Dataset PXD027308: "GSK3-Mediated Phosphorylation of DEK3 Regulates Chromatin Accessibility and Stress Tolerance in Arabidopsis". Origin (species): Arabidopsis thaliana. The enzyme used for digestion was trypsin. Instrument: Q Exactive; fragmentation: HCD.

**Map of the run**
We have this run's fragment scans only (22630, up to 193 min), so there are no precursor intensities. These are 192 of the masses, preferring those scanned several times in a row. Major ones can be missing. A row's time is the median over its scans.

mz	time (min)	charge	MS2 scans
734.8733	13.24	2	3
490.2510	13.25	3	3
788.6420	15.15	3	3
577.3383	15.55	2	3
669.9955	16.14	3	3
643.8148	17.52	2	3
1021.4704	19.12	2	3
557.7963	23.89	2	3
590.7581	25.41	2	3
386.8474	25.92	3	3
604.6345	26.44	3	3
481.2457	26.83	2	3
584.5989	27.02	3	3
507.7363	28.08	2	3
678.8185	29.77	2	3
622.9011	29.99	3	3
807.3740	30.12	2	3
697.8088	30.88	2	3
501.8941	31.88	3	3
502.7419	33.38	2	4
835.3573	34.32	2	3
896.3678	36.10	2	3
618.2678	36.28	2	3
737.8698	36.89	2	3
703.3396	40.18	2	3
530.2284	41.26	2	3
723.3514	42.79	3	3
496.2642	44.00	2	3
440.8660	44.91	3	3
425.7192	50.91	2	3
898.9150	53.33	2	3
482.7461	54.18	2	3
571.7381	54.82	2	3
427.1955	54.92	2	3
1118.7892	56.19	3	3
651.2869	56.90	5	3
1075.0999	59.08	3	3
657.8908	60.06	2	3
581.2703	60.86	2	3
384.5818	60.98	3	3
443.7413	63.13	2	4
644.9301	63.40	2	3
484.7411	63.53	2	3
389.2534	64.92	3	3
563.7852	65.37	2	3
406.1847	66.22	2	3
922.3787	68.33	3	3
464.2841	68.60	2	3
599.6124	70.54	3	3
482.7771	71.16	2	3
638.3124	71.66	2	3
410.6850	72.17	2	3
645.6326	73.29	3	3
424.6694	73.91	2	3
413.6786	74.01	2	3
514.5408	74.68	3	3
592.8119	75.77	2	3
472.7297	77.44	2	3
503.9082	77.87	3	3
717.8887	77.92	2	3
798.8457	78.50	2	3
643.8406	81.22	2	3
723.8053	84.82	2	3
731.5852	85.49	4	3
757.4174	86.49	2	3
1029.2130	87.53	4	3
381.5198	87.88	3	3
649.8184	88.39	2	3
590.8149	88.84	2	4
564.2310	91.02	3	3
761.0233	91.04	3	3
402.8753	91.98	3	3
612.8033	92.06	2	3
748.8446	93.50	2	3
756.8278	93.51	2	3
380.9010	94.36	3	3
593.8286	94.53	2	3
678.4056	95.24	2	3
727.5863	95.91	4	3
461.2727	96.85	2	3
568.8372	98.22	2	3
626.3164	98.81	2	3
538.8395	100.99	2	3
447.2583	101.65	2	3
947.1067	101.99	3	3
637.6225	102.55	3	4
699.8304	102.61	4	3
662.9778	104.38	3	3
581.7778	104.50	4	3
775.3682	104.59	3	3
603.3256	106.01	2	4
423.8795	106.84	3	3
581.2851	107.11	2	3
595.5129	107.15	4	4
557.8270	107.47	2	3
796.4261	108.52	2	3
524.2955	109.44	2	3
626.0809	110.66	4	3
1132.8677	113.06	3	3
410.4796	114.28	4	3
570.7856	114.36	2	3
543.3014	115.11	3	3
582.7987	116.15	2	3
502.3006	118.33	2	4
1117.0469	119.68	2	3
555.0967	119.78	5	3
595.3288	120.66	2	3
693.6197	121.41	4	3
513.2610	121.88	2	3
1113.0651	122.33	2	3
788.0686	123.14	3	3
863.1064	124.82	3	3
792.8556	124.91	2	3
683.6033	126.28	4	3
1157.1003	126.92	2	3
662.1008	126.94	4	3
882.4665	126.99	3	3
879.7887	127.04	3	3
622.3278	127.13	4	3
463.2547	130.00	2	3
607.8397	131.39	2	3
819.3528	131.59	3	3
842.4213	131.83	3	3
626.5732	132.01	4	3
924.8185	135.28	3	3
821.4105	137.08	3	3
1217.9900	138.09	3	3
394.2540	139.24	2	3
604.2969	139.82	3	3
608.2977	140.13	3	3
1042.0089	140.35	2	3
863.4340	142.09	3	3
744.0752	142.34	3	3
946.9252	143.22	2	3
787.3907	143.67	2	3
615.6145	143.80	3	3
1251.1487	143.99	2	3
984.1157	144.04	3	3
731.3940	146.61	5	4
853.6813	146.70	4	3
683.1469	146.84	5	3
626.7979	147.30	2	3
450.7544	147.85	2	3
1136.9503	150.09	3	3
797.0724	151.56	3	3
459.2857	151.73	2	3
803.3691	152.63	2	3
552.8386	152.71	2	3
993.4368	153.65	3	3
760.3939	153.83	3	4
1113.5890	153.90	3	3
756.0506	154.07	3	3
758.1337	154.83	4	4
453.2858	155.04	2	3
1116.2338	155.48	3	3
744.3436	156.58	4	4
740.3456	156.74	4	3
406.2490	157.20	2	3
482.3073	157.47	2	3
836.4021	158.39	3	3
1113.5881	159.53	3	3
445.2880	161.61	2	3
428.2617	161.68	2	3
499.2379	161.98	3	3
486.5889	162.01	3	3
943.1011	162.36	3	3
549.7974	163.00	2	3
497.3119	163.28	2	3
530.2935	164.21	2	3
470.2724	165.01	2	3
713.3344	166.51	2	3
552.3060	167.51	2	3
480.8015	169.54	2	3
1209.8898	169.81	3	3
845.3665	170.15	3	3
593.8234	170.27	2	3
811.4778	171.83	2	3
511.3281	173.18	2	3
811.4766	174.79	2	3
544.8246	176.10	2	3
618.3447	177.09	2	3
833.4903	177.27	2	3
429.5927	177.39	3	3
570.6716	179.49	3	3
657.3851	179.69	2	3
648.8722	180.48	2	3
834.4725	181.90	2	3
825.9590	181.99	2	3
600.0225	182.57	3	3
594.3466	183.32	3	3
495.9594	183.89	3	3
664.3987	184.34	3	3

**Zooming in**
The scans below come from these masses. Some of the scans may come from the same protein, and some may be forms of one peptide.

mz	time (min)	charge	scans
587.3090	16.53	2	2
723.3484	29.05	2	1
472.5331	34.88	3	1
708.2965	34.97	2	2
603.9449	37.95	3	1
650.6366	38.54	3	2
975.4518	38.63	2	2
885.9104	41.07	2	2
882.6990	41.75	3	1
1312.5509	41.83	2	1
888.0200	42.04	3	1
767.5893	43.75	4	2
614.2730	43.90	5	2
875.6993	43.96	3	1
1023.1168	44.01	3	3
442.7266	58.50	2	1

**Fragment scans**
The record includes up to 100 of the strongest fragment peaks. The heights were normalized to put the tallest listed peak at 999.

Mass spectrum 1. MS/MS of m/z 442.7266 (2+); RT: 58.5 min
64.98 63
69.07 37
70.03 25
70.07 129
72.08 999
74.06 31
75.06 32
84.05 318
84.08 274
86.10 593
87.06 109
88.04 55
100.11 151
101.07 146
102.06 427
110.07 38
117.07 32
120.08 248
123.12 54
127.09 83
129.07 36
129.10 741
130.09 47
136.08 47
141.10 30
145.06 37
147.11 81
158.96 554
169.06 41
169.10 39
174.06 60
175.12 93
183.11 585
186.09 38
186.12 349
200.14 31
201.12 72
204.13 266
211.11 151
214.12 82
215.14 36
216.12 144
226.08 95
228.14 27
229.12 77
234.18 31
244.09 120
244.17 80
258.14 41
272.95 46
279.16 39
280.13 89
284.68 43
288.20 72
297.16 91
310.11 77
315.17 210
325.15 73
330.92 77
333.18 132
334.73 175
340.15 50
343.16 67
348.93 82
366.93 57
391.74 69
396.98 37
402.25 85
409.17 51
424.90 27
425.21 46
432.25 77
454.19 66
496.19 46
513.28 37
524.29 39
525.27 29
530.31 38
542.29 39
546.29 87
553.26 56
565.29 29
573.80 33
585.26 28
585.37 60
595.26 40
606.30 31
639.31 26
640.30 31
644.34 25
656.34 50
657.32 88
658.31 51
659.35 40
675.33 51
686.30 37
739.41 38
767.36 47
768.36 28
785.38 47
Peak labels: 147.11: y(1) +K, 204.13: y(2) +G, 333.18: y(3) +E, 432.25: y(4) +V, 546.29: y(5) +N, 657.32: y(6) +E(-18.01), 228.14: b(2) +QV, 129.10: y(1)-H2O, 130.09: y(1)-NH3, 186.12: y(2)-H2O, 315.17: y(3)-H2O, 639.31: y(6)-H2O, 640.30: y(6)-NH3, 211.11: b(2)-NH3, 101.07: a(1), 200.14: a(2), 325.15: internal VE(-18.01)N, 343.16: internal NVE, 454.19: internal E(-18.01)NVE, 72.08: imm(V), 84.05: imm(E-H2O), 84.08: imm(K-NH3), 87.06: imm(N), 102.06: imm(E)
Proposed sequence: QVE(-18.01)NVEGK
How sure: 0.40
Alternative assignments: QVENVE(-18.01)GK (0.30); something else (0.30)
Protein: DEK domain-containing chromatin-associated protein 3 (DEK3, Q9SUA1), if the peptide is right

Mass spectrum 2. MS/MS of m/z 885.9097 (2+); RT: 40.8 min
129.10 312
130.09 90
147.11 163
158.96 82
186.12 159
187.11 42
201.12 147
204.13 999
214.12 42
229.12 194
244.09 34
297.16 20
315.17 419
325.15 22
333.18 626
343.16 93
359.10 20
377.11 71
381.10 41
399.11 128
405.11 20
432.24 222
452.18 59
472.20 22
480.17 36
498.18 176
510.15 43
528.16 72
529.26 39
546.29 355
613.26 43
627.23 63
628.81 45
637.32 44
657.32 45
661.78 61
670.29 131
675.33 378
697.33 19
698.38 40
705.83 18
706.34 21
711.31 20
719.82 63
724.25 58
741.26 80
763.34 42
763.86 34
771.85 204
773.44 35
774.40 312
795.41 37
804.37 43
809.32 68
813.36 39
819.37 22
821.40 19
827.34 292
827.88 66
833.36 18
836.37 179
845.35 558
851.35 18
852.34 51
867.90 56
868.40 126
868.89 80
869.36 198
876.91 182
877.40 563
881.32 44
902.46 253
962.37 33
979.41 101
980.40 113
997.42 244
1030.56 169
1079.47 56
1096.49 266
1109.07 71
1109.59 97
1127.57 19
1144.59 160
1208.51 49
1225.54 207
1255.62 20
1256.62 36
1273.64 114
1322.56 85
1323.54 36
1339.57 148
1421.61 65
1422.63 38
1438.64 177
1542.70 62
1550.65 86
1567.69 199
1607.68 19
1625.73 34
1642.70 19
Peak labels: none
Proposed sequence: none found

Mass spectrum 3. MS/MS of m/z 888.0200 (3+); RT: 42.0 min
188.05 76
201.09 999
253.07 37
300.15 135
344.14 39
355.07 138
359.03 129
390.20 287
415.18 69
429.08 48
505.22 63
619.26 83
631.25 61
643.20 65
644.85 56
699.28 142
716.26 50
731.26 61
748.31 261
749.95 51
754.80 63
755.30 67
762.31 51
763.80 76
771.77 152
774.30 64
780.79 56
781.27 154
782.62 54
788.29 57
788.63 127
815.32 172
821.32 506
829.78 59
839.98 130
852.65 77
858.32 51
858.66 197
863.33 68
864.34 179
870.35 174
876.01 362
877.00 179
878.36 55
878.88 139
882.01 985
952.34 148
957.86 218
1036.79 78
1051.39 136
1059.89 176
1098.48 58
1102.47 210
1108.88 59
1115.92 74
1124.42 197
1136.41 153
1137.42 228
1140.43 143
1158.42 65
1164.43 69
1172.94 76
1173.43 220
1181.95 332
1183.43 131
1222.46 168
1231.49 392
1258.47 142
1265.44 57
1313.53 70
Peak labels: 390.20: y(3) +NEK, 505.22: y(4) +D, 619.26: y(5) +N, 748.31: y(6) +E, 863.33: y(7) +D, 1136.41: y(10) +GSE, 716.26: y(12)++ +KE(+37.95), 780.79: y(13)++ +E, 952.34: y(16)++ +VED, 1059.89: y(18)++ +SK, 1124.42: y(19)++ +E, 1181.95: y(20)++ +D, 1231.49: y(21)++ +V, 821.32: y(21)+++, 864.34: y(22)+++ +E, 201.09: b(2) +AE, 300.15: b(3) +V, 415.18: b(4) +D, 631.25: b(6) +ES, 1102.47: b(10), 763.80: b(13)++ +EKE(+37.95), 957.86: b(17)++, 1258.47: b(22)++, 643.20: y(11)-H2O++, 771.77: y(13)-H2O++, 829.78: y(14)-NH3++, 1051.39: y(18)-NH3++, 1115.92: y(19)-NH3++, 1172.94: y(20)-H2O++, 1173.43: y(20)-NH3++, 1222.46: y(21)-H2O++, 754.80: b(13)-H2O++, 755.30: b(13)-NH3++, 882.01: parent-H2O+++, 344.14: internal EVD
Proposed sequence: AEVDESKVEDEKEGSEDENDNEK, carrying a calcium ion in place of two protons (+37.947 Da) at an undetermined site
How sure: 0.90
Protein: DEK domain-containing chromatin-associated protein 3 (DEK3, Q9SUA1)

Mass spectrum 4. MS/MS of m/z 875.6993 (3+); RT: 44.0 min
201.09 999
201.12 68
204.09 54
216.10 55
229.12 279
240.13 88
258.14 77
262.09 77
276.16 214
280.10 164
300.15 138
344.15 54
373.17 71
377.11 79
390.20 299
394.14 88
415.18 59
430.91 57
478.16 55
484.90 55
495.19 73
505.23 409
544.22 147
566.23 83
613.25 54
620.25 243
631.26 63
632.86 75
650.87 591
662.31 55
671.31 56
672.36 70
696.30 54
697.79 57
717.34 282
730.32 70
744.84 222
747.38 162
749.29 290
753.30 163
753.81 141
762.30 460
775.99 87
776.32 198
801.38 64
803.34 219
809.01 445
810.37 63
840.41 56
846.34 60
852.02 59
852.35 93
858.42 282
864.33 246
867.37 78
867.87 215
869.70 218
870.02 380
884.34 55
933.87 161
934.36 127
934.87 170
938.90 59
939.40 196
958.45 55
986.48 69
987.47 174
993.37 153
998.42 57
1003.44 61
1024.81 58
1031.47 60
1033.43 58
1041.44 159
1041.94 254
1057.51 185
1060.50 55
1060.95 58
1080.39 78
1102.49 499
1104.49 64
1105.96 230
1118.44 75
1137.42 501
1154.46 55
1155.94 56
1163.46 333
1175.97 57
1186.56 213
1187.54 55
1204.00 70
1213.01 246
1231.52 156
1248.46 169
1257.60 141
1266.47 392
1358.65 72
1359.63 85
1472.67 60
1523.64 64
Compared with scan 3, this peptide measures about 36.96 Da lighter. Recurring here: that scan's b(2), b(3), b(4), b(6), b(10), y(3) and y(4). Moved by the same mass, divided by the ion's charge: that scan's y(12)++ to 697.79, y(13)++ to 762.30, y(16)++ to 933.87, y(18)++ to 1041.44, y(19)++ to 1105.96.
Peak labels: 276.16: y(2) +EK, 390.20: y(3) +N, 505.23: y(4) +D, 620.25: y(5) +N(+0.98), 749.29: y(6) +E, 864.33: y(7) +D, 993.37: y(8) +E, 1080.39: y(9) +S, 1137.42: y(10) +G, 1266.47: y(11) +E, 697.79: y(12)++ +K, 762.30: y(13)++ +E, 884.34: y(15)++ +ED, 933.87: y(16)++ +V, 1041.44: y(18)++ +SK, 1105.96: y(19)++ +E, 1163.46: y(20)++ +D, 775.99: y(20)+++, 1213.01: y(21)++ +V, 809.01: y(21)+++, 852.02: y(22)+++ +E, 201.09: b(2) +AE, 300.15: b(3) +V, 415.18: b(4) +D, 544.22: b(5) +E, 631.26: b(6) +S, 858.42: b(8) +KV, 987.47: b(9) +E, 1102.49: b(10) +D, 1231.52: b(11) +E, 1359.63: b(12) +K, 744.84: b(13)++ +E, 938.90: b(17)++, 1003.44: b(18)++ +E, 1060.95: b(19)++ +N(+0.98), 1118.44: b(20)++ +D, 258.14: y(2)-H2O, 373.17: y(3)-NH3, 1248.46: y(11)-H2O, 753.30: y(13)-H2O++, 1154.46: y(20)-H2O++, 1204.00: y(21)-H2O++, 613.25: b(6)-H2O, 840.41: b(8)-H2O, 671.31: b(12)-H2O++, 869.70: parent-H2O+++, 870.02: parent-NH3+++, 201.12: internal EV-CO, 229.12: internal EV, 344.15: internal EVD, 776.32: y(20)+++ iso1, 1041.94: y(18)++ iso1
Proposed sequence: AEVDESKVEDEKEGSEDEN(+0.98)DNEK
How sure: 0.99
Protein: DEK domain-containing chromatin-associated protein 3 (DEK3, Q9SUA1)

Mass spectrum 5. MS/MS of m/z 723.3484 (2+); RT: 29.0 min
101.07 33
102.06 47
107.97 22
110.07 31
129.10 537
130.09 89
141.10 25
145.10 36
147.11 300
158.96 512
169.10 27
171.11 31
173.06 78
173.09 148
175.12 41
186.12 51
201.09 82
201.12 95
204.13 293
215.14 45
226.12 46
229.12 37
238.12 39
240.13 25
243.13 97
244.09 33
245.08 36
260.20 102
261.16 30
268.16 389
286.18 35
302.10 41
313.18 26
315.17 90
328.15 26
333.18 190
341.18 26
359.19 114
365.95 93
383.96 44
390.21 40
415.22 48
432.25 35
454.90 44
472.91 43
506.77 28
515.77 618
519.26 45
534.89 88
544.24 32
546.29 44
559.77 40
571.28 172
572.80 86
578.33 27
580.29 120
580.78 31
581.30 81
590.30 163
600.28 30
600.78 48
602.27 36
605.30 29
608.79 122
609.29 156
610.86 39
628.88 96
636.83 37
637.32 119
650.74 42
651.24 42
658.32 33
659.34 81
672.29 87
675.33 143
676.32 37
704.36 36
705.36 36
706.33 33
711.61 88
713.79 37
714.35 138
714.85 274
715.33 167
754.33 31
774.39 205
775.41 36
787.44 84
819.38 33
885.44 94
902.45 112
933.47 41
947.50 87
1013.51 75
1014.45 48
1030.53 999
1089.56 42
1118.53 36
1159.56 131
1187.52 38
Peak labels: 147.11: y(1) +K, 204.13: y(2) +G, 333.18: y(3) +E, 432.25: y(4) +V, 546.29: y(5) +N, 675.33: y(6) +E, 902.45: y(8) +QV, 572.80: y(10)++ +NK, 637.32: y(11)++ +E, 173.06: b(2) +GD, 302.10: b(3) +E, 544.24: b(5) +NK, 672.29: b(6) +Q, 1014.45: b(9) +VEN, 129.10: y(1)-H2O, 130.09: y(1)-NH3, 186.12: y(2)-H2O, 315.17: y(3)-H2O, 415.22: y(4)-NH3, 885.44: y(8)-NH3, 506.77: y(9)-H2O++, 754.33: b(7)-NH3, 101.07: imm(Q), 102.06: imm(E)
Proposed sequence: GDENKQVENVEGK
How sure: 0.99
Protein: DEK domain-containing chromatin-associated protein 3 (DEK3, Q9SUA1)

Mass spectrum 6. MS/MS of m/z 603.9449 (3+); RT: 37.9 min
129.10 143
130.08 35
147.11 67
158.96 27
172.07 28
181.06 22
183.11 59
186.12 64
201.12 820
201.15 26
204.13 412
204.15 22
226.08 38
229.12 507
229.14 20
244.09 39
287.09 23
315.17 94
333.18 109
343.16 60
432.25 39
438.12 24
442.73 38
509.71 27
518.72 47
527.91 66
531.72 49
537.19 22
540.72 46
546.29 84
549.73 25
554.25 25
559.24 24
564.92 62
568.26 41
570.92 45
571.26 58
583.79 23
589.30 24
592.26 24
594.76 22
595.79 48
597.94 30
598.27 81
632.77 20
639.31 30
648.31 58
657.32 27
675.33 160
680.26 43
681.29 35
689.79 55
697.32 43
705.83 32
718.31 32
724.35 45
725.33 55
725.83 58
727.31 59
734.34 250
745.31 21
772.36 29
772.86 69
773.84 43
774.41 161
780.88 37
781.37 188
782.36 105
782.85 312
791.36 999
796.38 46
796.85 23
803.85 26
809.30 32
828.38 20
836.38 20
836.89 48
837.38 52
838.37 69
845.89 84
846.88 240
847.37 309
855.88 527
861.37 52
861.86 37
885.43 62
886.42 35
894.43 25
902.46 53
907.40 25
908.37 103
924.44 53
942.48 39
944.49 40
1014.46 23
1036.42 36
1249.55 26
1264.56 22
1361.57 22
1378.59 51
Compared with scan 5, this peptide measures about 364.13 Da heavier. The peaks in common include that scan's y(1), y(2), y(3), y(4), y(5), y(6) and y(8). Moved by the same mass: scan 5's b(2) to 537.19 (b(5) here), b(5) to 908.37 (b(8) here), b(6) to 1036.42 (b(9) here), b(9) to 1378.59 (b(12) here).
Peak labels: 147.11: y(1) +K, 204.13: y(2) +G, 333.18: y(3) +E, 432.25: y(4) +V, 546.29: y(5) +N, 675.33: y(6) +E, 902.46: y(8) +QV, 705.83: y(12)++, 734.34: y(13)++ +G, 791.36: y(14)++ +N, 527.91: y(14)+++, 855.88: y(15)++ +E, 570.92: y(15)+++, 229.12: b(2) +VE, 343.16: b(3) +N, 537.19: b(5) +GD(+21.98), 908.37: b(8) +ENK, 1036.42: b(9) +Q, 518.72: b(9)++, 632.77: b(11)++ +VE, 1378.59: b(12) +N, 689.79: b(12)++, 803.85: b(14)++ +VE, 130.08: y(1)-NH3, 186.12: y(2)-H2O, 657.32: y(6)-H2O, 885.43: y(8)-NH3, 442.73: y(8)-H2O++, 697.32: y(12)-NH3++, 725.33: y(13)-H2O++, 725.83: y(13)-NH3++, 782.36: y(14)-H2O++, 782.85: y(14)-NH3++, 846.88: y(15)-H2O++, 847.37: y(15)-NH3++, 509.71: b(9)-H2O++, 559.24: b(10)-H2O++, 1361.57: b(12)-NH3, 681.29: b(12)-NH3++, 201.12: a(2), 315.17: a(3), 597.94: parent-H2O+++, 598.27: parent-NH3+++, 226.08: internal EN-H2O, 244.09: internal EN, 571.26: y(15)+++ iso1
Proposed sequence: VENGDENKQVENVEGK with a sodium ion in place of a proton (+21.982 Da) (unlocalised)
How sure: 0.90
Protein: DEK domain-containing chromatin-associated protein 3 (DEK3, Q9SUA1)

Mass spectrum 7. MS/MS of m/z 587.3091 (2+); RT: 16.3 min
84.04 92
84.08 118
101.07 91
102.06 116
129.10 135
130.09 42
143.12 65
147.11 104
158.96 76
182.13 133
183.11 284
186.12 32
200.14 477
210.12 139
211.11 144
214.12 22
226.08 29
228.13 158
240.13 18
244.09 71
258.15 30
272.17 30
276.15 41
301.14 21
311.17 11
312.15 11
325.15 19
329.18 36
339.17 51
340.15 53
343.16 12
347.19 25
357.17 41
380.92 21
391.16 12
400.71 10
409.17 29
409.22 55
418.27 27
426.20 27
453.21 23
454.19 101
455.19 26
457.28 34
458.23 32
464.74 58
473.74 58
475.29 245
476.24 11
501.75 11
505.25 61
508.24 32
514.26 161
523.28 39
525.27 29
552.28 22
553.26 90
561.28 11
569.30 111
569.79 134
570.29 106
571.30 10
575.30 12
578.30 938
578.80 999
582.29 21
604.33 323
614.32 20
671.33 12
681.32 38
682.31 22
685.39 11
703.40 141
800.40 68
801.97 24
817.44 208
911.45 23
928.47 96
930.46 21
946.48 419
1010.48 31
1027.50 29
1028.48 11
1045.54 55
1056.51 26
Peak labels: 147.11: y(1) +K, 276.15: y(2) +E, 418.27: y(3) +K(+14.02), 475.29: y(4) +G, 604.33: y(5) +E, 703.40: y(6) +V, 817.44: y(7) +N, 409.22: y(7)++, 946.48: y(8) +E, 473.74: y(8)++, 1045.54: y(9) +V, 523.28: y(9)++, 228.13: b(2) +QV, 357.17: b(3) +E, 570.29: b(5) +NV, 1027.50: b(9), 514.26: b(9)++, 129.10: y(1)-H2O, 130.09: y(1)-NH3, 258.15: y(2)-H2O, 457.28: y(4)-H2O, 685.39: y(6)-H2O, 400.71: y(7)-NH3++, 928.47: y(8)-H2O, 464.74: y(8)-H2O++, 210.12: b(2)-H2O, 211.11: b(2)-NH3, 339.17: b(3)-H2O, 340.15: b(3)-NH3, 453.21: b(4)-H2O, 454.19: b(4)-NH3, 552.28: b(5)-H2O, 553.26: b(5)-NH3, 681.32: b(6)-H2O, 682.31: b(6)-NH3, 1010.48: b(9)-NH3, 505.25: b(9)-H2O++, 101.07: a(1), 200.14: a(2), 329.18: a(3), 578.30: parent-H2O++, 578.80: parent-NH3++, 186.12: internal NV-CO, 214.12: internal NV, 226.08: internal EN-H2O, 244.09: internal EN, 325.15: internal VEN-H2O, 343.16: internal VEN, 458.23: internal EGK(+14.02)E, 84.04: imm(E-H2O), 84.08: imm(K-NH3), 102.06: imm(E)
Proposed sequence: QVENVEGK(+14.02)EK
How sure: 0.90
Protein: DEK domain-containing chromatin-associated protein 3 (DEK3, Q9SUA1)

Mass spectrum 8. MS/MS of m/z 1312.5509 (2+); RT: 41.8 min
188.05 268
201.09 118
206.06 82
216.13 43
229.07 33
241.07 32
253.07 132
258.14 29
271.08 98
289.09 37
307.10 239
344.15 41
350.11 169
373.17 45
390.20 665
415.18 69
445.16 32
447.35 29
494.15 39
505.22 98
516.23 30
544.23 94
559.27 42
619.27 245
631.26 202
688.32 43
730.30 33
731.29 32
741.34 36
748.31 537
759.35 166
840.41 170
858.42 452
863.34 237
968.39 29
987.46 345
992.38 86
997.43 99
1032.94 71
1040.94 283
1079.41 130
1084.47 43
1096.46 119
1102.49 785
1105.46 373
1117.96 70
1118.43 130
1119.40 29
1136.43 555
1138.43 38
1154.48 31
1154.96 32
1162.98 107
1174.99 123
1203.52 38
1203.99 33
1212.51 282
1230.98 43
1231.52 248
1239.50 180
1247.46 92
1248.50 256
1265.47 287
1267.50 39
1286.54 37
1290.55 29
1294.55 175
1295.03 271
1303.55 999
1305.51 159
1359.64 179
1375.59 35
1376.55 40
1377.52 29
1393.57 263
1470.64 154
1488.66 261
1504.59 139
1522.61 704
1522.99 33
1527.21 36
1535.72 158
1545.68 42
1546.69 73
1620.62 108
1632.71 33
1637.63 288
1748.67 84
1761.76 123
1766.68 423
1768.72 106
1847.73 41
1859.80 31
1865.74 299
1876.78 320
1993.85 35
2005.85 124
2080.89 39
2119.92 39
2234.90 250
Against scan 4, the neutral mass is about 0.99 Da lighter. The peaks in common include scan 4's b(6), b(8), b(9), b(10), b(11), b(12), y(3) and y(4). Shifted by that mass, divided by the ion's charge: scan 4's b(20)++ to 1117.96, y(5) to 619.27, y(6) to 748.31, y(7) to 863.34, y(8) to 992.38.
Peak labels: 390.20: y(3) +NEK, 505.22: y(4) +D, 619.27: y(5) +N, 748.31: y(6) +E, 863.34: y(7) +D, 992.38: y(8) +E, 1079.41: y(9) +S, 1136.43: y(10) +G, 1265.47: y(11) +E, 1393.57: y(12) +K, 1522.61: y(13) +E, 1637.63: y(14) +D, 1766.68: y(15) +E, 1865.74: y(16) +V, 1993.85: y(17) +K, 997.43: y(17)++, 2080.89: y(18) +S, 1040.94: y(18)++, 1105.46: y(19)++ +E, 1162.98: y(20)++ +D, 1212.51: y(21)++ +V, 201.09: b(2) +AE, 415.18: b(4) +VD, 544.23: b(5) +E, 631.26: b(6) +S, 759.35: b(7) +K, 858.42: b(8) +V, 987.46: b(9) +E, 1102.49: b(10) +D, 1231.52: b(11) +E, 1359.64: b(12) +K, 1488.66: b(13) +E, 1545.68: b(14) +G, 1632.71: b(15) +S, 1761.76: b(16) +E, 1876.78: b(17) +D, 2005.85: b(18) +E, 2234.90: b(20) +ND, 1117.96: b(20)++, 1174.99: b(21)++ +N, 1239.50: b(22)++ +E, 258.14: y(2)-H2O, 373.17: y(3)-NH3, 730.30: y(6)-H2O, 731.29: y(6)-NH3, 1118.43: y(10)-H2O, 1119.40: y(10)-NH3, 1247.46: y(11)-H2O, 1376.55: y(12)-NH3, 1504.59: y(13)-H2O, 1620.62: y(14)-NH3, 1748.67: y(15)-H2O, 1847.73: y(16)-H2O, 1096.46: y(19)-H2O++, 1203.52: y(21)-H2O++, 1203.99: y(21)-NH3++, 741.34: b(7)-H2O, 840.41: b(8)-H2O, 1084.47: b(10)-H2O, 1470.64: b(13)-H2O, 1230.98: b(22)-NH3++, 516.23: a(5), 1303.55: parent-H2O++, 216.13: internal SK, 344.15: internal EVD, 1546.69: b(14) iso1
Proposed sequence: AEVDESKVEDEKEGSEDENDNEK
How sure: 0.99
Protein: DEK domain-containing chromatin-associated protein 3 (DEK3, Q9SUA1)

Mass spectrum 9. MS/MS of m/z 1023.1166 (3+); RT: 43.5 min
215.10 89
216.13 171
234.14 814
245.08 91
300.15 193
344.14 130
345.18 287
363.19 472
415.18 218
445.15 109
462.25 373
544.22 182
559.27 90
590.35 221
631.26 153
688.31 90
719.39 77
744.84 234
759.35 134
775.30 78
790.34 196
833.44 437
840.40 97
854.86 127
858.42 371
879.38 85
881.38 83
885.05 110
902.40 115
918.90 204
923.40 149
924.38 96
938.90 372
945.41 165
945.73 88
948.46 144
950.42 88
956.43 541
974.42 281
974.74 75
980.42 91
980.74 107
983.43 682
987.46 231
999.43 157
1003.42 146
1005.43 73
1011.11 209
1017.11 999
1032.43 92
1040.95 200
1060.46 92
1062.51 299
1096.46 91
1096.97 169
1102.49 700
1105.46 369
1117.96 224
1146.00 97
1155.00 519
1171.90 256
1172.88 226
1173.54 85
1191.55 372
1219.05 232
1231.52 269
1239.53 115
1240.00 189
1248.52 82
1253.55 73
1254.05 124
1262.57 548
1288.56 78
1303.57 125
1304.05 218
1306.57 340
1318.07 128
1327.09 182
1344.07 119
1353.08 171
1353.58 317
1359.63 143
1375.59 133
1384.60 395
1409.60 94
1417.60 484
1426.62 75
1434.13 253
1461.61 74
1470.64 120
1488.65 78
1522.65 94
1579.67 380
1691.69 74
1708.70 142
Compared with scan 8, this peptide measures about 443.24 Da heavier. Shared peaks include that scan's b(7), b(8), b(9), b(10), b(11), b(12), b(13) and b(20)++. Shifted by that mass: that scan's y(3) to 833.44 (y(7) here), y(4) to 948.46 (y(8) here), y(5) to 1062.51 (y(9) here), y(6) to 1191.55 (y(10) here), y(7) to 1306.57 (y(11) here).
Peak labels: 234.14: y(2) +SK, 363.19: y(3) +E, 462.25: y(4) +V, 590.35: y(5) +K, 719.39: y(6) +E, 833.44: y(7) +N, 948.46: y(8) +D, 1062.51: y(9) +N, 1191.55: y(10) +E, 1306.57: y(11) +D, 1522.65: y(13) +SE, 1579.67: y(14) +G, 790.34: y(14)++, 1708.70: y(15) +E, 854.86: y(15)++, 918.90: y(16)++ +K, 983.43: y(17)++ +E, 1040.95: y(18)++ +D, 1105.46: y(19)++ +E, 1155.00: y(20)++ +V, 1219.05: y(21)++ +K, 1262.57: y(22)++ +S, 1327.09: y(23)++ +E, 1384.60: y(24)++ +D, 923.40: y(24)+++, 1434.13: y(25)++ +V, 999.43: y(26)+++ +E, 300.15: b(3) +AEV, 415.18: b(4) +D, 544.22: b(5) +E, 631.26: b(6) +S, 759.35: b(7) +K, 858.42: b(8) +V, 987.46: b(9) +E, 1102.49: b(10) +D, 1231.52: b(11) +E, 1359.63: b(12) +K, 1488.65: b(13) +E, 744.84: b(13)++, 881.38: b(16)++ +GSE, 938.90: b(17)++ +D, 1003.42: b(18)++ +E, 1117.96: b(20)++ +ND, 1353.08: b(24)++, 1417.60: b(25)++ +E, 216.13: y(2)-H2O, 345.18: y(3)-H2O, 1173.54: y(10)-H2O, 1288.56: y(11)-H2O, 1691.69: y(15)-NH3, 974.42: y(17)-H2O++, 1032.43: y(18)-NH3++, 1096.46: y(19)-H2O++, 1146.00: y(20)-H2O++, 1253.55: y(22)-H2O++, 1254.05: y(22)-NH3++, 1318.07: y(23)-H2O++, 1375.59: y(24)-H2O++, 840.40: b(8)-H2O, 1470.64: b(13)-H2O, 1344.07: b(24)-H2O++, 1017.11: parent-H2O+++, 215.10: internal VD, 245.08: internal DE, 344.14: internal EVD, 1096.97: y(19)-H2O++ iso1, 1353.58: b(24)++ iso1
Proposed sequence: AEVDESKVEDEKEGSEDENDNEKVESK
How sure: 0.99
Protein: DEK domain-containing chromatin-associated protein 3 (DEK3, Q9SUA1)

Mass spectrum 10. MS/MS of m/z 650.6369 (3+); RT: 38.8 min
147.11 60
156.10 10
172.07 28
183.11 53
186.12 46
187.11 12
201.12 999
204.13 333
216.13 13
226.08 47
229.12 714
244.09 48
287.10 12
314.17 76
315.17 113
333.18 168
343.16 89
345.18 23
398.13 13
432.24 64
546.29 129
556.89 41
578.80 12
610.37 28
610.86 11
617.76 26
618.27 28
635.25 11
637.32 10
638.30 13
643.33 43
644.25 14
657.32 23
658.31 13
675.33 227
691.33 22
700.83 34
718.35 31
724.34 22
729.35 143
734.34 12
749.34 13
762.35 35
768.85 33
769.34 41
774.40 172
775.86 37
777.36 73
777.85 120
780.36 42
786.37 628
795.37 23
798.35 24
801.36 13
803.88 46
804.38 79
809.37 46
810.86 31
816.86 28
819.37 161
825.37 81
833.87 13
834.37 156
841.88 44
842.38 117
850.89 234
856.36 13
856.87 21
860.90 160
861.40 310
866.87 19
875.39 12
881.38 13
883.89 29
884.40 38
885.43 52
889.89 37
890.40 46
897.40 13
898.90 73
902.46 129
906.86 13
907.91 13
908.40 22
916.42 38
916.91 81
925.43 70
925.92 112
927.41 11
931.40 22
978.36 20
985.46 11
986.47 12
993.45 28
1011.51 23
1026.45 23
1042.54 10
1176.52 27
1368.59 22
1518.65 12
Peak labels: 147.11: y(1) +K, 204.13: y(2) +G, 333.18: y(3) +E, 432.24: y(4) +V, 546.29: y(5) +N, 675.33: y(6) +E, 774.40: y(7) +V, 902.46: y(8) +Q, 718.35: y(11)++ +ENK(+162.05), 775.86: y(12)++ +D, 804.38: y(13)++ +G, 861.40: y(14)++ +N, 925.92: y(15)++ +E, 229.12: b(2) +VE, 343.16: b(3) +N, 644.25: b(6) +GDE, 1176.52: b(9) +NK(+162.05)Q, 1518.65: b(12) +VEN, 809.37: b(13)++ +V, 186.12: y(2)-H2O, 187.11: y(2)-NH3, 657.32: y(6)-H2O, 658.31: y(6)-NH3, 885.43: y(8)-NH3, 795.37: y(13)-H2O++, 916.91: y(15)-H2O++, 201.12: a(2), 315.17: a(3), 172.07: internal NG, 226.08: internal EN-H2O, 244.09: internal EN, 287.10: internal NGD
Proposed sequence: VENGDENK(+162.05)QVENVEGK
How sure: 0.50
Alternative assignments: something else (0.50)
Protein: DEK domain-containing chromatin-associated protein 3 (DEK3, Q9SUA1), if the peptide is right

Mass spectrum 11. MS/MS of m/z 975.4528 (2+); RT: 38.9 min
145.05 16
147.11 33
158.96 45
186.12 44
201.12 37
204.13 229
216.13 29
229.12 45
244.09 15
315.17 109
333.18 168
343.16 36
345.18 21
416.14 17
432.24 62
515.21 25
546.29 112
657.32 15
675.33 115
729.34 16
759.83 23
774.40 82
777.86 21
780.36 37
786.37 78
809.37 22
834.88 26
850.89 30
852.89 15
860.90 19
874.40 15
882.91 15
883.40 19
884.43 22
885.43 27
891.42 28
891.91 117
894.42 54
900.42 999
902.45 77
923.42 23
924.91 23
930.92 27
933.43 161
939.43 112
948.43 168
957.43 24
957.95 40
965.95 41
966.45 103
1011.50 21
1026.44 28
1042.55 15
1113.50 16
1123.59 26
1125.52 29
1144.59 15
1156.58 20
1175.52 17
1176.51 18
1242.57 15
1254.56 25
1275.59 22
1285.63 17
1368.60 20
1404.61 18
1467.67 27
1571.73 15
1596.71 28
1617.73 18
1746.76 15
Peak labels: none
Proposed sequence: no confident match

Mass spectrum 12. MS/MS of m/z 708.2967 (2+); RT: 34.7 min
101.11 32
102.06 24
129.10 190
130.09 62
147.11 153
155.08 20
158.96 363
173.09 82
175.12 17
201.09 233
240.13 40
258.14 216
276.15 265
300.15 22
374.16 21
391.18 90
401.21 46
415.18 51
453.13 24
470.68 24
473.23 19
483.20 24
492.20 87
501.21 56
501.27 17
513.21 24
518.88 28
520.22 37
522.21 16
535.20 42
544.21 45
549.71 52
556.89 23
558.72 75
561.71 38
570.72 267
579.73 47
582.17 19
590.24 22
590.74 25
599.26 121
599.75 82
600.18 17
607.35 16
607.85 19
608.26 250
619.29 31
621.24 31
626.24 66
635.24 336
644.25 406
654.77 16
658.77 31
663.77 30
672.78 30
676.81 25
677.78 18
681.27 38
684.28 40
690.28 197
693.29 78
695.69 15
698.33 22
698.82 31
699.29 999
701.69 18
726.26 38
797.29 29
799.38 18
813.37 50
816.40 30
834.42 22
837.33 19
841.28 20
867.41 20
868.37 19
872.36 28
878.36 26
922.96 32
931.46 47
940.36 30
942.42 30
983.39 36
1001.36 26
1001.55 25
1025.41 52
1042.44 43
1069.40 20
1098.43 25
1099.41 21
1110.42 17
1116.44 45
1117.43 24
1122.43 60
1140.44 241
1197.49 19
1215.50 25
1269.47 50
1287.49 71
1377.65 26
Relative to scan 3, this peptide measures about 1246.46 Da lighter. Shared peaks include that scan's b(2), b(3) and b(4). Shifted by that mass, divided by the ion's charge: scan 3's b(22)++ to 635.24 (b(11)++ here), y(20)++ to 558.72 (y(9)++ here), y(21)++ to 608.26 (y(10)++ here).
Peak labels: 147.11: y(1) +K, 276.15: y(2) +E, 391.18: y(3) +D, 520.22: y(4) +E, 619.29: y(5) +V, 834.42: y(7) +SK, 501.21: y(8)++ +E(+37.95), 1116.44: y(9) +D, 558.72: y(9)++, 1215.50: y(10) +V, 608.26: y(10)++, 672.78: y(11)++ +E, 201.09: b(2) +AE, 300.15: b(3) +V, 415.18: b(4) +D, 582.17: b(5) +E(+37.95), 797.29: b(7) +SK, 1025.41: b(9) +VE, 513.21: b(9)++, 1140.44: b(10) +D, 570.72: b(10)++, 1269.47: b(11) +E, 635.24: b(11)++, 129.10: y(1)-H2O, 130.09: y(1)-NH3, 258.14: y(2)-H2O, 374.16: y(3)-NH3, 816.40: y(7)-H2O, 983.39: y(8)-H2O, 492.20: y(8)-H2O++, 1098.43: y(9)-H2O, 1099.41: y(9)-NH3, 549.71: y(9)-H2O++, 1197.49: y(10)-H2O, 663.77: y(11)-H2O++, 878.36: b(8)-H2O, 1122.43: b(10)-H2O, 561.71: b(10)-H2O++, 626.24: b(11)-H2O++, 173.09: a(2), 699.29: parent-H2O++, 101.11: imm(K), 102.06: imm(E)
Proposed sequence: AEVDESKVEDEK + a calcium ion in place of two protons (+37.947 Da) (site open)
How sure: 0.90
Protein: DEK domain-containing chromatin-associated protein 3 (DEK3, Q9SUA1)

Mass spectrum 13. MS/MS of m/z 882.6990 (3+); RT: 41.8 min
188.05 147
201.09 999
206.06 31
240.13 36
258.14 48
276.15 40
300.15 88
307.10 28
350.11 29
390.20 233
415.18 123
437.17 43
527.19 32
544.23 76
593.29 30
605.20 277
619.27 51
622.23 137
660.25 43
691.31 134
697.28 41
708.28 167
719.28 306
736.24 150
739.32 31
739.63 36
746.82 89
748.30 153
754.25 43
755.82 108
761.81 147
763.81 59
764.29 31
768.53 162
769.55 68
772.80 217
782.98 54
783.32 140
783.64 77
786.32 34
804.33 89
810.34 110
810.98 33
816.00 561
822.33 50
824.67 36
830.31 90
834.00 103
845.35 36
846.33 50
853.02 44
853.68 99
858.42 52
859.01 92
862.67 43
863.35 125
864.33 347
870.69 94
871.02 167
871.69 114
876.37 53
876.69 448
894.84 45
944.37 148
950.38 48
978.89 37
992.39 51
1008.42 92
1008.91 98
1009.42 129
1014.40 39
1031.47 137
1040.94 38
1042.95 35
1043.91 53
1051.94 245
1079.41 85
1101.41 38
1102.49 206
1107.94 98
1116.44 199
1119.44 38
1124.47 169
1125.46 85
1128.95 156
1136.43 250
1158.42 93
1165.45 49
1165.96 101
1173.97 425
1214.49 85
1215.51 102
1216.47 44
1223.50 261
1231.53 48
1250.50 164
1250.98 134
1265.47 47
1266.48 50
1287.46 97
Compared with scan 8, the neutral mass is about 21.99 Da heavier. The peaks in common include scan 8's b(11), y(3), y(5), y(6), y(7), y(8), y(9) and y(10). Shifted by that mass, divided by the ion's charge: that scan's b(20)++ to 1128.95, b(22)++ to 1250.50, y(11) to 1287.46, y(17)++ to 1008.42, y(18)++ to 1051.94.
Peak labels: 276.15: y(2) +EK, 390.20: y(3) +N, 619.27: y(5) +ND, 748.30: y(6) +E, 863.35: y(7) +D, 992.39: y(8) +E, 1079.41: y(9) +S, 1136.43: y(10) +G, 1287.46: y(11) +E(+21.98), 708.28: y(12)++ +K, 772.80: y(13)++ +E, 830.31: y(14)++ +D, 894.84: y(15)++ +E, 944.37: y(16)++ +V, 1008.42: y(17)++ +K, 1051.94: y(18)++ +S, 1116.44: y(19)++ +E, 1173.97: y(20)++ +D, 782.98: y(20)+++, 1223.50: y(21)++ +V, 816.00: y(21)+++, 859.01: y(22)+++ +E, 201.09: b(2) +AE, 300.15: b(3) +V, 415.18: b(4) +D, 544.23: b(5) +E, 858.42: b(8) +SKV, 1102.49: b(10) +ED, 1231.53: b(11) +E, 755.82: b(13)++ +KE(+21.98), 1014.40: b(18)++, 1128.95: b(20)++ +ND, 1250.50: b(22)++ +NE, 258.14: y(2)-H2O, 846.33: y(7)-NH3, 763.81: y(13)-H2O++, 764.29: y(13)-NH3++, 1107.94: y(19)-NH3++, 1165.45: y(20)-NH3++, 1214.49: b(11)-NH3, 746.82: b(13)-H2O++, 876.69: parent-H2O+++, 783.32: y(20)+++ iso1
Proposed sequence: AEVDESKVEDEKEGSEDENDNEK plus a sodium ion in place of a proton (+21.982 Da), site not determined
How sure: 0.90
Protein: DEK domain-containing chromatin-associated protein 3 (DEK3, Q9SUA1)

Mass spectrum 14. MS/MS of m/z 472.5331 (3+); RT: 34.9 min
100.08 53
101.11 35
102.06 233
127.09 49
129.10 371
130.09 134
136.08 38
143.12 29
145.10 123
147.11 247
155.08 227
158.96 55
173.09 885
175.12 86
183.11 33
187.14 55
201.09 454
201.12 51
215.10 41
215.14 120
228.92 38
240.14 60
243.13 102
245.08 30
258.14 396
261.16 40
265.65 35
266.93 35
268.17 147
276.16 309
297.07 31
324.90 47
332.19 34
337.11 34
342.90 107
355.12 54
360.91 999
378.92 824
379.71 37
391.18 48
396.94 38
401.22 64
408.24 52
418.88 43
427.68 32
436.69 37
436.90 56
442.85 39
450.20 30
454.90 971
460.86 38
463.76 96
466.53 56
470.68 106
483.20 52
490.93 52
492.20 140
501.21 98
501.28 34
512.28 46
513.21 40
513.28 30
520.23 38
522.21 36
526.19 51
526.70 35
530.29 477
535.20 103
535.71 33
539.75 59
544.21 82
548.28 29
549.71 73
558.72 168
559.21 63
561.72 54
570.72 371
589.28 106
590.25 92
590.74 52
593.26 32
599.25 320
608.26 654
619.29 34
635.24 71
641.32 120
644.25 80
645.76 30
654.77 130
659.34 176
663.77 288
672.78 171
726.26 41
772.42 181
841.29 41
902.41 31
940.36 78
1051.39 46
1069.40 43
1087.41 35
The same neutral mass as scan 12, at another charge and at about the same time. Recurring here: scan 12's y(2), y(3), y(4), y(5), y(8)++, y(9)++, y(10)++ and y(11)++.
Peak labels: 147.11: y(1) +K, 276.16: y(2) +E, 391.18: y(3) +D, 520.23: y(4) +E, 619.29: y(5) +V, 501.21: y(8)++ +E(+37.95)SK, 558.72: y(9)++ +D, 608.26: y(10)++ +V, 672.78: y(11)++ +E, 201.09: b(2) +AE, 513.21: b(9)++, 570.72: b(10)++ +D, 635.24: b(11)++ +E, 129.10: y(1)-H2O, 130.09: y(1)-NH3, 258.14: y(2)-H2O, 492.20: y(8)-H2O++, 549.71: y(9)-H2O++, 599.25: y(10)-H2O++, 663.77: y(11)-H2O++, 561.72: b(10)-H2O++, 173.09: a(2), 466.53: parent-H2O+++, 101.11: imm(K), 102.06: imm(E)
Proposed sequence: AEVDESKVEDEK + a calcium ion in place of two protons (+37.947 Da) (site open)
How sure: 0.90
Protein: DEK domain-containing chromatin-associated protein 3 (DEK3, Q9SUA1)

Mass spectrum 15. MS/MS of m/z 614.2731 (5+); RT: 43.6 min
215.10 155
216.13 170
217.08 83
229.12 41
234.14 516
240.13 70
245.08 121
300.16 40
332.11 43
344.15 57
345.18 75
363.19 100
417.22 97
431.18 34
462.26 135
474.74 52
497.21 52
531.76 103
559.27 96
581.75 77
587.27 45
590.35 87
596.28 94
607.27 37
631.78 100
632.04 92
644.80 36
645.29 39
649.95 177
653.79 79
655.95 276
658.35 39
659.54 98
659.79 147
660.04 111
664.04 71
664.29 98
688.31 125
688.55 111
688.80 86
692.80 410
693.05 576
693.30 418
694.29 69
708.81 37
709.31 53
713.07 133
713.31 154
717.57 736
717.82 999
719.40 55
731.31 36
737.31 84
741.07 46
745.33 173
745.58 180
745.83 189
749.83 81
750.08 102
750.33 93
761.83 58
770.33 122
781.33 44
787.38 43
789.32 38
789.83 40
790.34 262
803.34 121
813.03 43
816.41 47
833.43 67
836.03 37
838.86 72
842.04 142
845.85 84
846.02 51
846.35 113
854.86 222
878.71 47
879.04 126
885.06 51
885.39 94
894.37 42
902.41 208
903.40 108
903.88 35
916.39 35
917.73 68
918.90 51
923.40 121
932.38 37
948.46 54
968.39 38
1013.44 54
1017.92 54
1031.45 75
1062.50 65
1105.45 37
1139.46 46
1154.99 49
Same neutral mass as scan 9, at another charge and at about the same time. The peaks in common include that scan's y(8), y(9), y(14)++, y(15)++, y(16)++, y(19)++, y(20)++ and y(24)+++.
Peak labels: 234.14: y(2) +SK, 363.19: y(3) +E, 462.26: y(4) +V, 590.35: y(5) +K, 719.40: y(6) +E, 833.43: y(7) +N, 417.22: y(7)++, 948.46: y(8) +D, 474.74: y(8)++, 1062.50: y(9) +N, 531.76: y(9)++, 596.28: y(10)++ +E, 653.79: y(11)++ +D, 761.83: y(13)++ +SE, 790.34: y(14)++ +G, 854.86: y(15)++ +E, 918.90: y(16)++ +K, 655.95: y(17)+++ +E, 694.29: y(18)+++ +D, 1105.45: y(19)++ +E, 737.31: y(19)+++, 1154.99: y(20)++ +V, 770.33: y(20)+++, 813.03: y(21)+++ +K, 842.04: y(22)+++ +S, 885.06: y(23)+++ +E, 923.40: y(24)+++ +D, 300.16: b(3) +AEV, 216.13: y(2)-H2O, 345.18: y(3)-H2O, 816.41: y(7)-NH3, 587.27: y(10)-H2O++, 709.31: y(12)-H2O++, 781.33: y(14)-H2O++, 845.85: y(15)-H2O++, 846.35: y(15)-NH3++, 607.27: b(11)-H2O++, 332.11: internal DES, 344.15: internal EVD, 431.18: internal VDES, 885.39: y(23)+++ iso1
Proposed sequence: AEVDESKVEDEKEGSEDENDNEKVESK
How sure: 0.99
Protein: DEK domain-containing chromatin-associated protein 3 (DEK3, Q9SUA1)

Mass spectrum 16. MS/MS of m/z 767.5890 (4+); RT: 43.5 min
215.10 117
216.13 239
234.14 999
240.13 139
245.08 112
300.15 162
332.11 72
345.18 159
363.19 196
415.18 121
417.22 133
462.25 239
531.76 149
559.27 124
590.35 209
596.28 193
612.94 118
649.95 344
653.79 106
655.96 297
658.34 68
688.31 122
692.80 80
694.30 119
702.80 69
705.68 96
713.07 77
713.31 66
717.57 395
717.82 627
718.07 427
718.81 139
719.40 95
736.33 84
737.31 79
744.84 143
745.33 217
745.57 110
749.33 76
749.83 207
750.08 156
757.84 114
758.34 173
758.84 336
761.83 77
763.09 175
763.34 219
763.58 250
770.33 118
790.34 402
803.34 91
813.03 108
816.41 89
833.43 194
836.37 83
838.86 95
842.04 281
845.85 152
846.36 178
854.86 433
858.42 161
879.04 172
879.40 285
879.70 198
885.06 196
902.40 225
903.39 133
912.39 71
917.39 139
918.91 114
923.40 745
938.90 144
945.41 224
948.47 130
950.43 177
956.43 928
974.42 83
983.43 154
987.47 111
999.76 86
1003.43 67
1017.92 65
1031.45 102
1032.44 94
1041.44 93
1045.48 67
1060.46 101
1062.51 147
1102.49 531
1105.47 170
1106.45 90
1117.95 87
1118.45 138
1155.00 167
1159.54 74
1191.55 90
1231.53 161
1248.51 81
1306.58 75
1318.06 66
The same neutral mass as scan 9, in a different charge state and at about the same time. Shared peaks include scan 9's y(11), y(14)++, y(15)++, y(16)++, y(17)++, y(19)++, y(20)++ and y(24)+++.
Peak labels: 234.14: y(2) +SK, 363.19: y(3) +E, 462.25: y(4) +V, 590.35: y(5) +K, 719.40: y(6) +E, 833.43: y(7) +N, 417.22: y(7)++, 948.47: y(8) +D, 1062.51: y(9) +N, 531.76: y(9)++, 1191.55: y(10) +E, 596.28: y(10)++, 1306.58: y(11) +D, 653.79: y(11)++, 761.83: y(13)++ +SE, 790.34: y(14)++ +G, 854.86: y(15)++ +E, 918.91: y(16)++ +K, 612.94: y(16)+++, 983.43: y(17)++ +E, 655.96: y(17)+++, 694.30: y(18)+++ +D, 1105.47: y(19)++ +E, 737.31: y(19)+++, 1155.00: y(20)++ +V, 770.33: y(20)+++, 813.03: y(21)+++ +K, 842.04: y(22)+++ +S, 885.06: y(23)+++ +E, 923.40: y(24)+++ +D, 692.80: y(24)++++, 956.43: y(25)+++ +V, 717.57: y(25)++++, 749.83: y(26)++++ +E, 300.15: b(3) +AEV, 415.18: b(4) +D, 858.42: b(8), 987.47: b(9) +E, 1102.49: b(10) +D, 1231.53: b(11) +E, 744.84: b(13)++ +KE, 938.90: b(17)++, 1003.43: b(18)++ +E, 1117.95: b(20)++ +ND, 945.41: b(25)+++, 974.42: b(26)+++ +S, 216.13: y(2)-H2O, 345.18: y(3)-H2O, 816.41: y(7)-NH3, 1045.48: y(9)-NH3, 845.85: y(15)-H2O++, 846.36: y(15)-NH3++, 1032.44: y(18)-NH3++, 1318.06: y(23)-H2O++, 736.33: b(13)-NH3++, 763.09: parent-H2O++++, 763.34: parent-NH3++++, 215.10: internal VD, 245.08: internal DE, 332.11: internal DES, 717.82: y(25)++++ iso1, 718.07: y(25)++++ iso2, 750.08: y(26)++++ iso1, 763.58: parent-NH3++++ iso1, 1118.45: b(20)++ iso1
Proposed sequence: AEVDESKVEDEKEGSEDENDNEKVESK
How sure: 0.99
Protein: DEK domain-containing chromatin-associated protein 3 (DEK3, Q9SUA1)

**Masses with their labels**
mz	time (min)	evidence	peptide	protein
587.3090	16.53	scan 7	QVENVEGK(+14.02)EK	DEK3
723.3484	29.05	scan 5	GDENKQVENVEGK	DEK3
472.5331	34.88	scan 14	AEVDESKVEDEK with a calcium ion in place of two protons (+37.947 Da); the site is not settled	DEK3
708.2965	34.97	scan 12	AEVDESKVEDEK plus a calcium ion in place of two protons (+37.947 Da), site not determined	DEK3
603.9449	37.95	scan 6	VENGDENKQVENVEGK with a sodium ion in place of a proton (+21.982 Da); the site is not settled	DEK3
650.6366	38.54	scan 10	VENGDENK(+162.05)QVENVEGK (only a guess)	DEK3, if the peptide is right
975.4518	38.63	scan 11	unknown	-
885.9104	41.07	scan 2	unknown	-
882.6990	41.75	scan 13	AEVDESKVEDEKEGSEDENDNEK and a sodium ion in place of a proton (+21.982 Da), position not fixed by the fragments	DEK3
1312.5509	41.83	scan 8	AEVDESKVEDEKEGSEDENDNEK	DEK3
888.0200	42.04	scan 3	AEVDESKVEDEKEGSEDENDNEK with a calcium ion in place of two protons (+37.947 Da); the site is not settled	DEK3
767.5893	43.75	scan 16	AEVDESKVEDEKEGSEDENDNEKVESK	DEK3
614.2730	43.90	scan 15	AEVDESKVEDEKEGSEDENDNEKVESK	DEK3
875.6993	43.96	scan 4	AEVDESKVEDEKEGSEDEN(+0.98)DNEK	DEK3
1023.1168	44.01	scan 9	AEVDESKVEDEKEGSEDENDNEKVESK	DEK3
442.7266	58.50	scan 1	QVE(-18.01)NVEGK (only a guess)	DEK3, if the peptide is right

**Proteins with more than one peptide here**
- Scans 3, 4, 5, 6, 7, 8, 9, 12, 13, 14, 15 and 16: 6 peptides of DEK domain-containing chromatin-associated protein 3 (DEK3, Q9SUA1). These scans cover residues 200-217 and 233-259 of its 763 residues. Scans 1 and 10 may belong here too.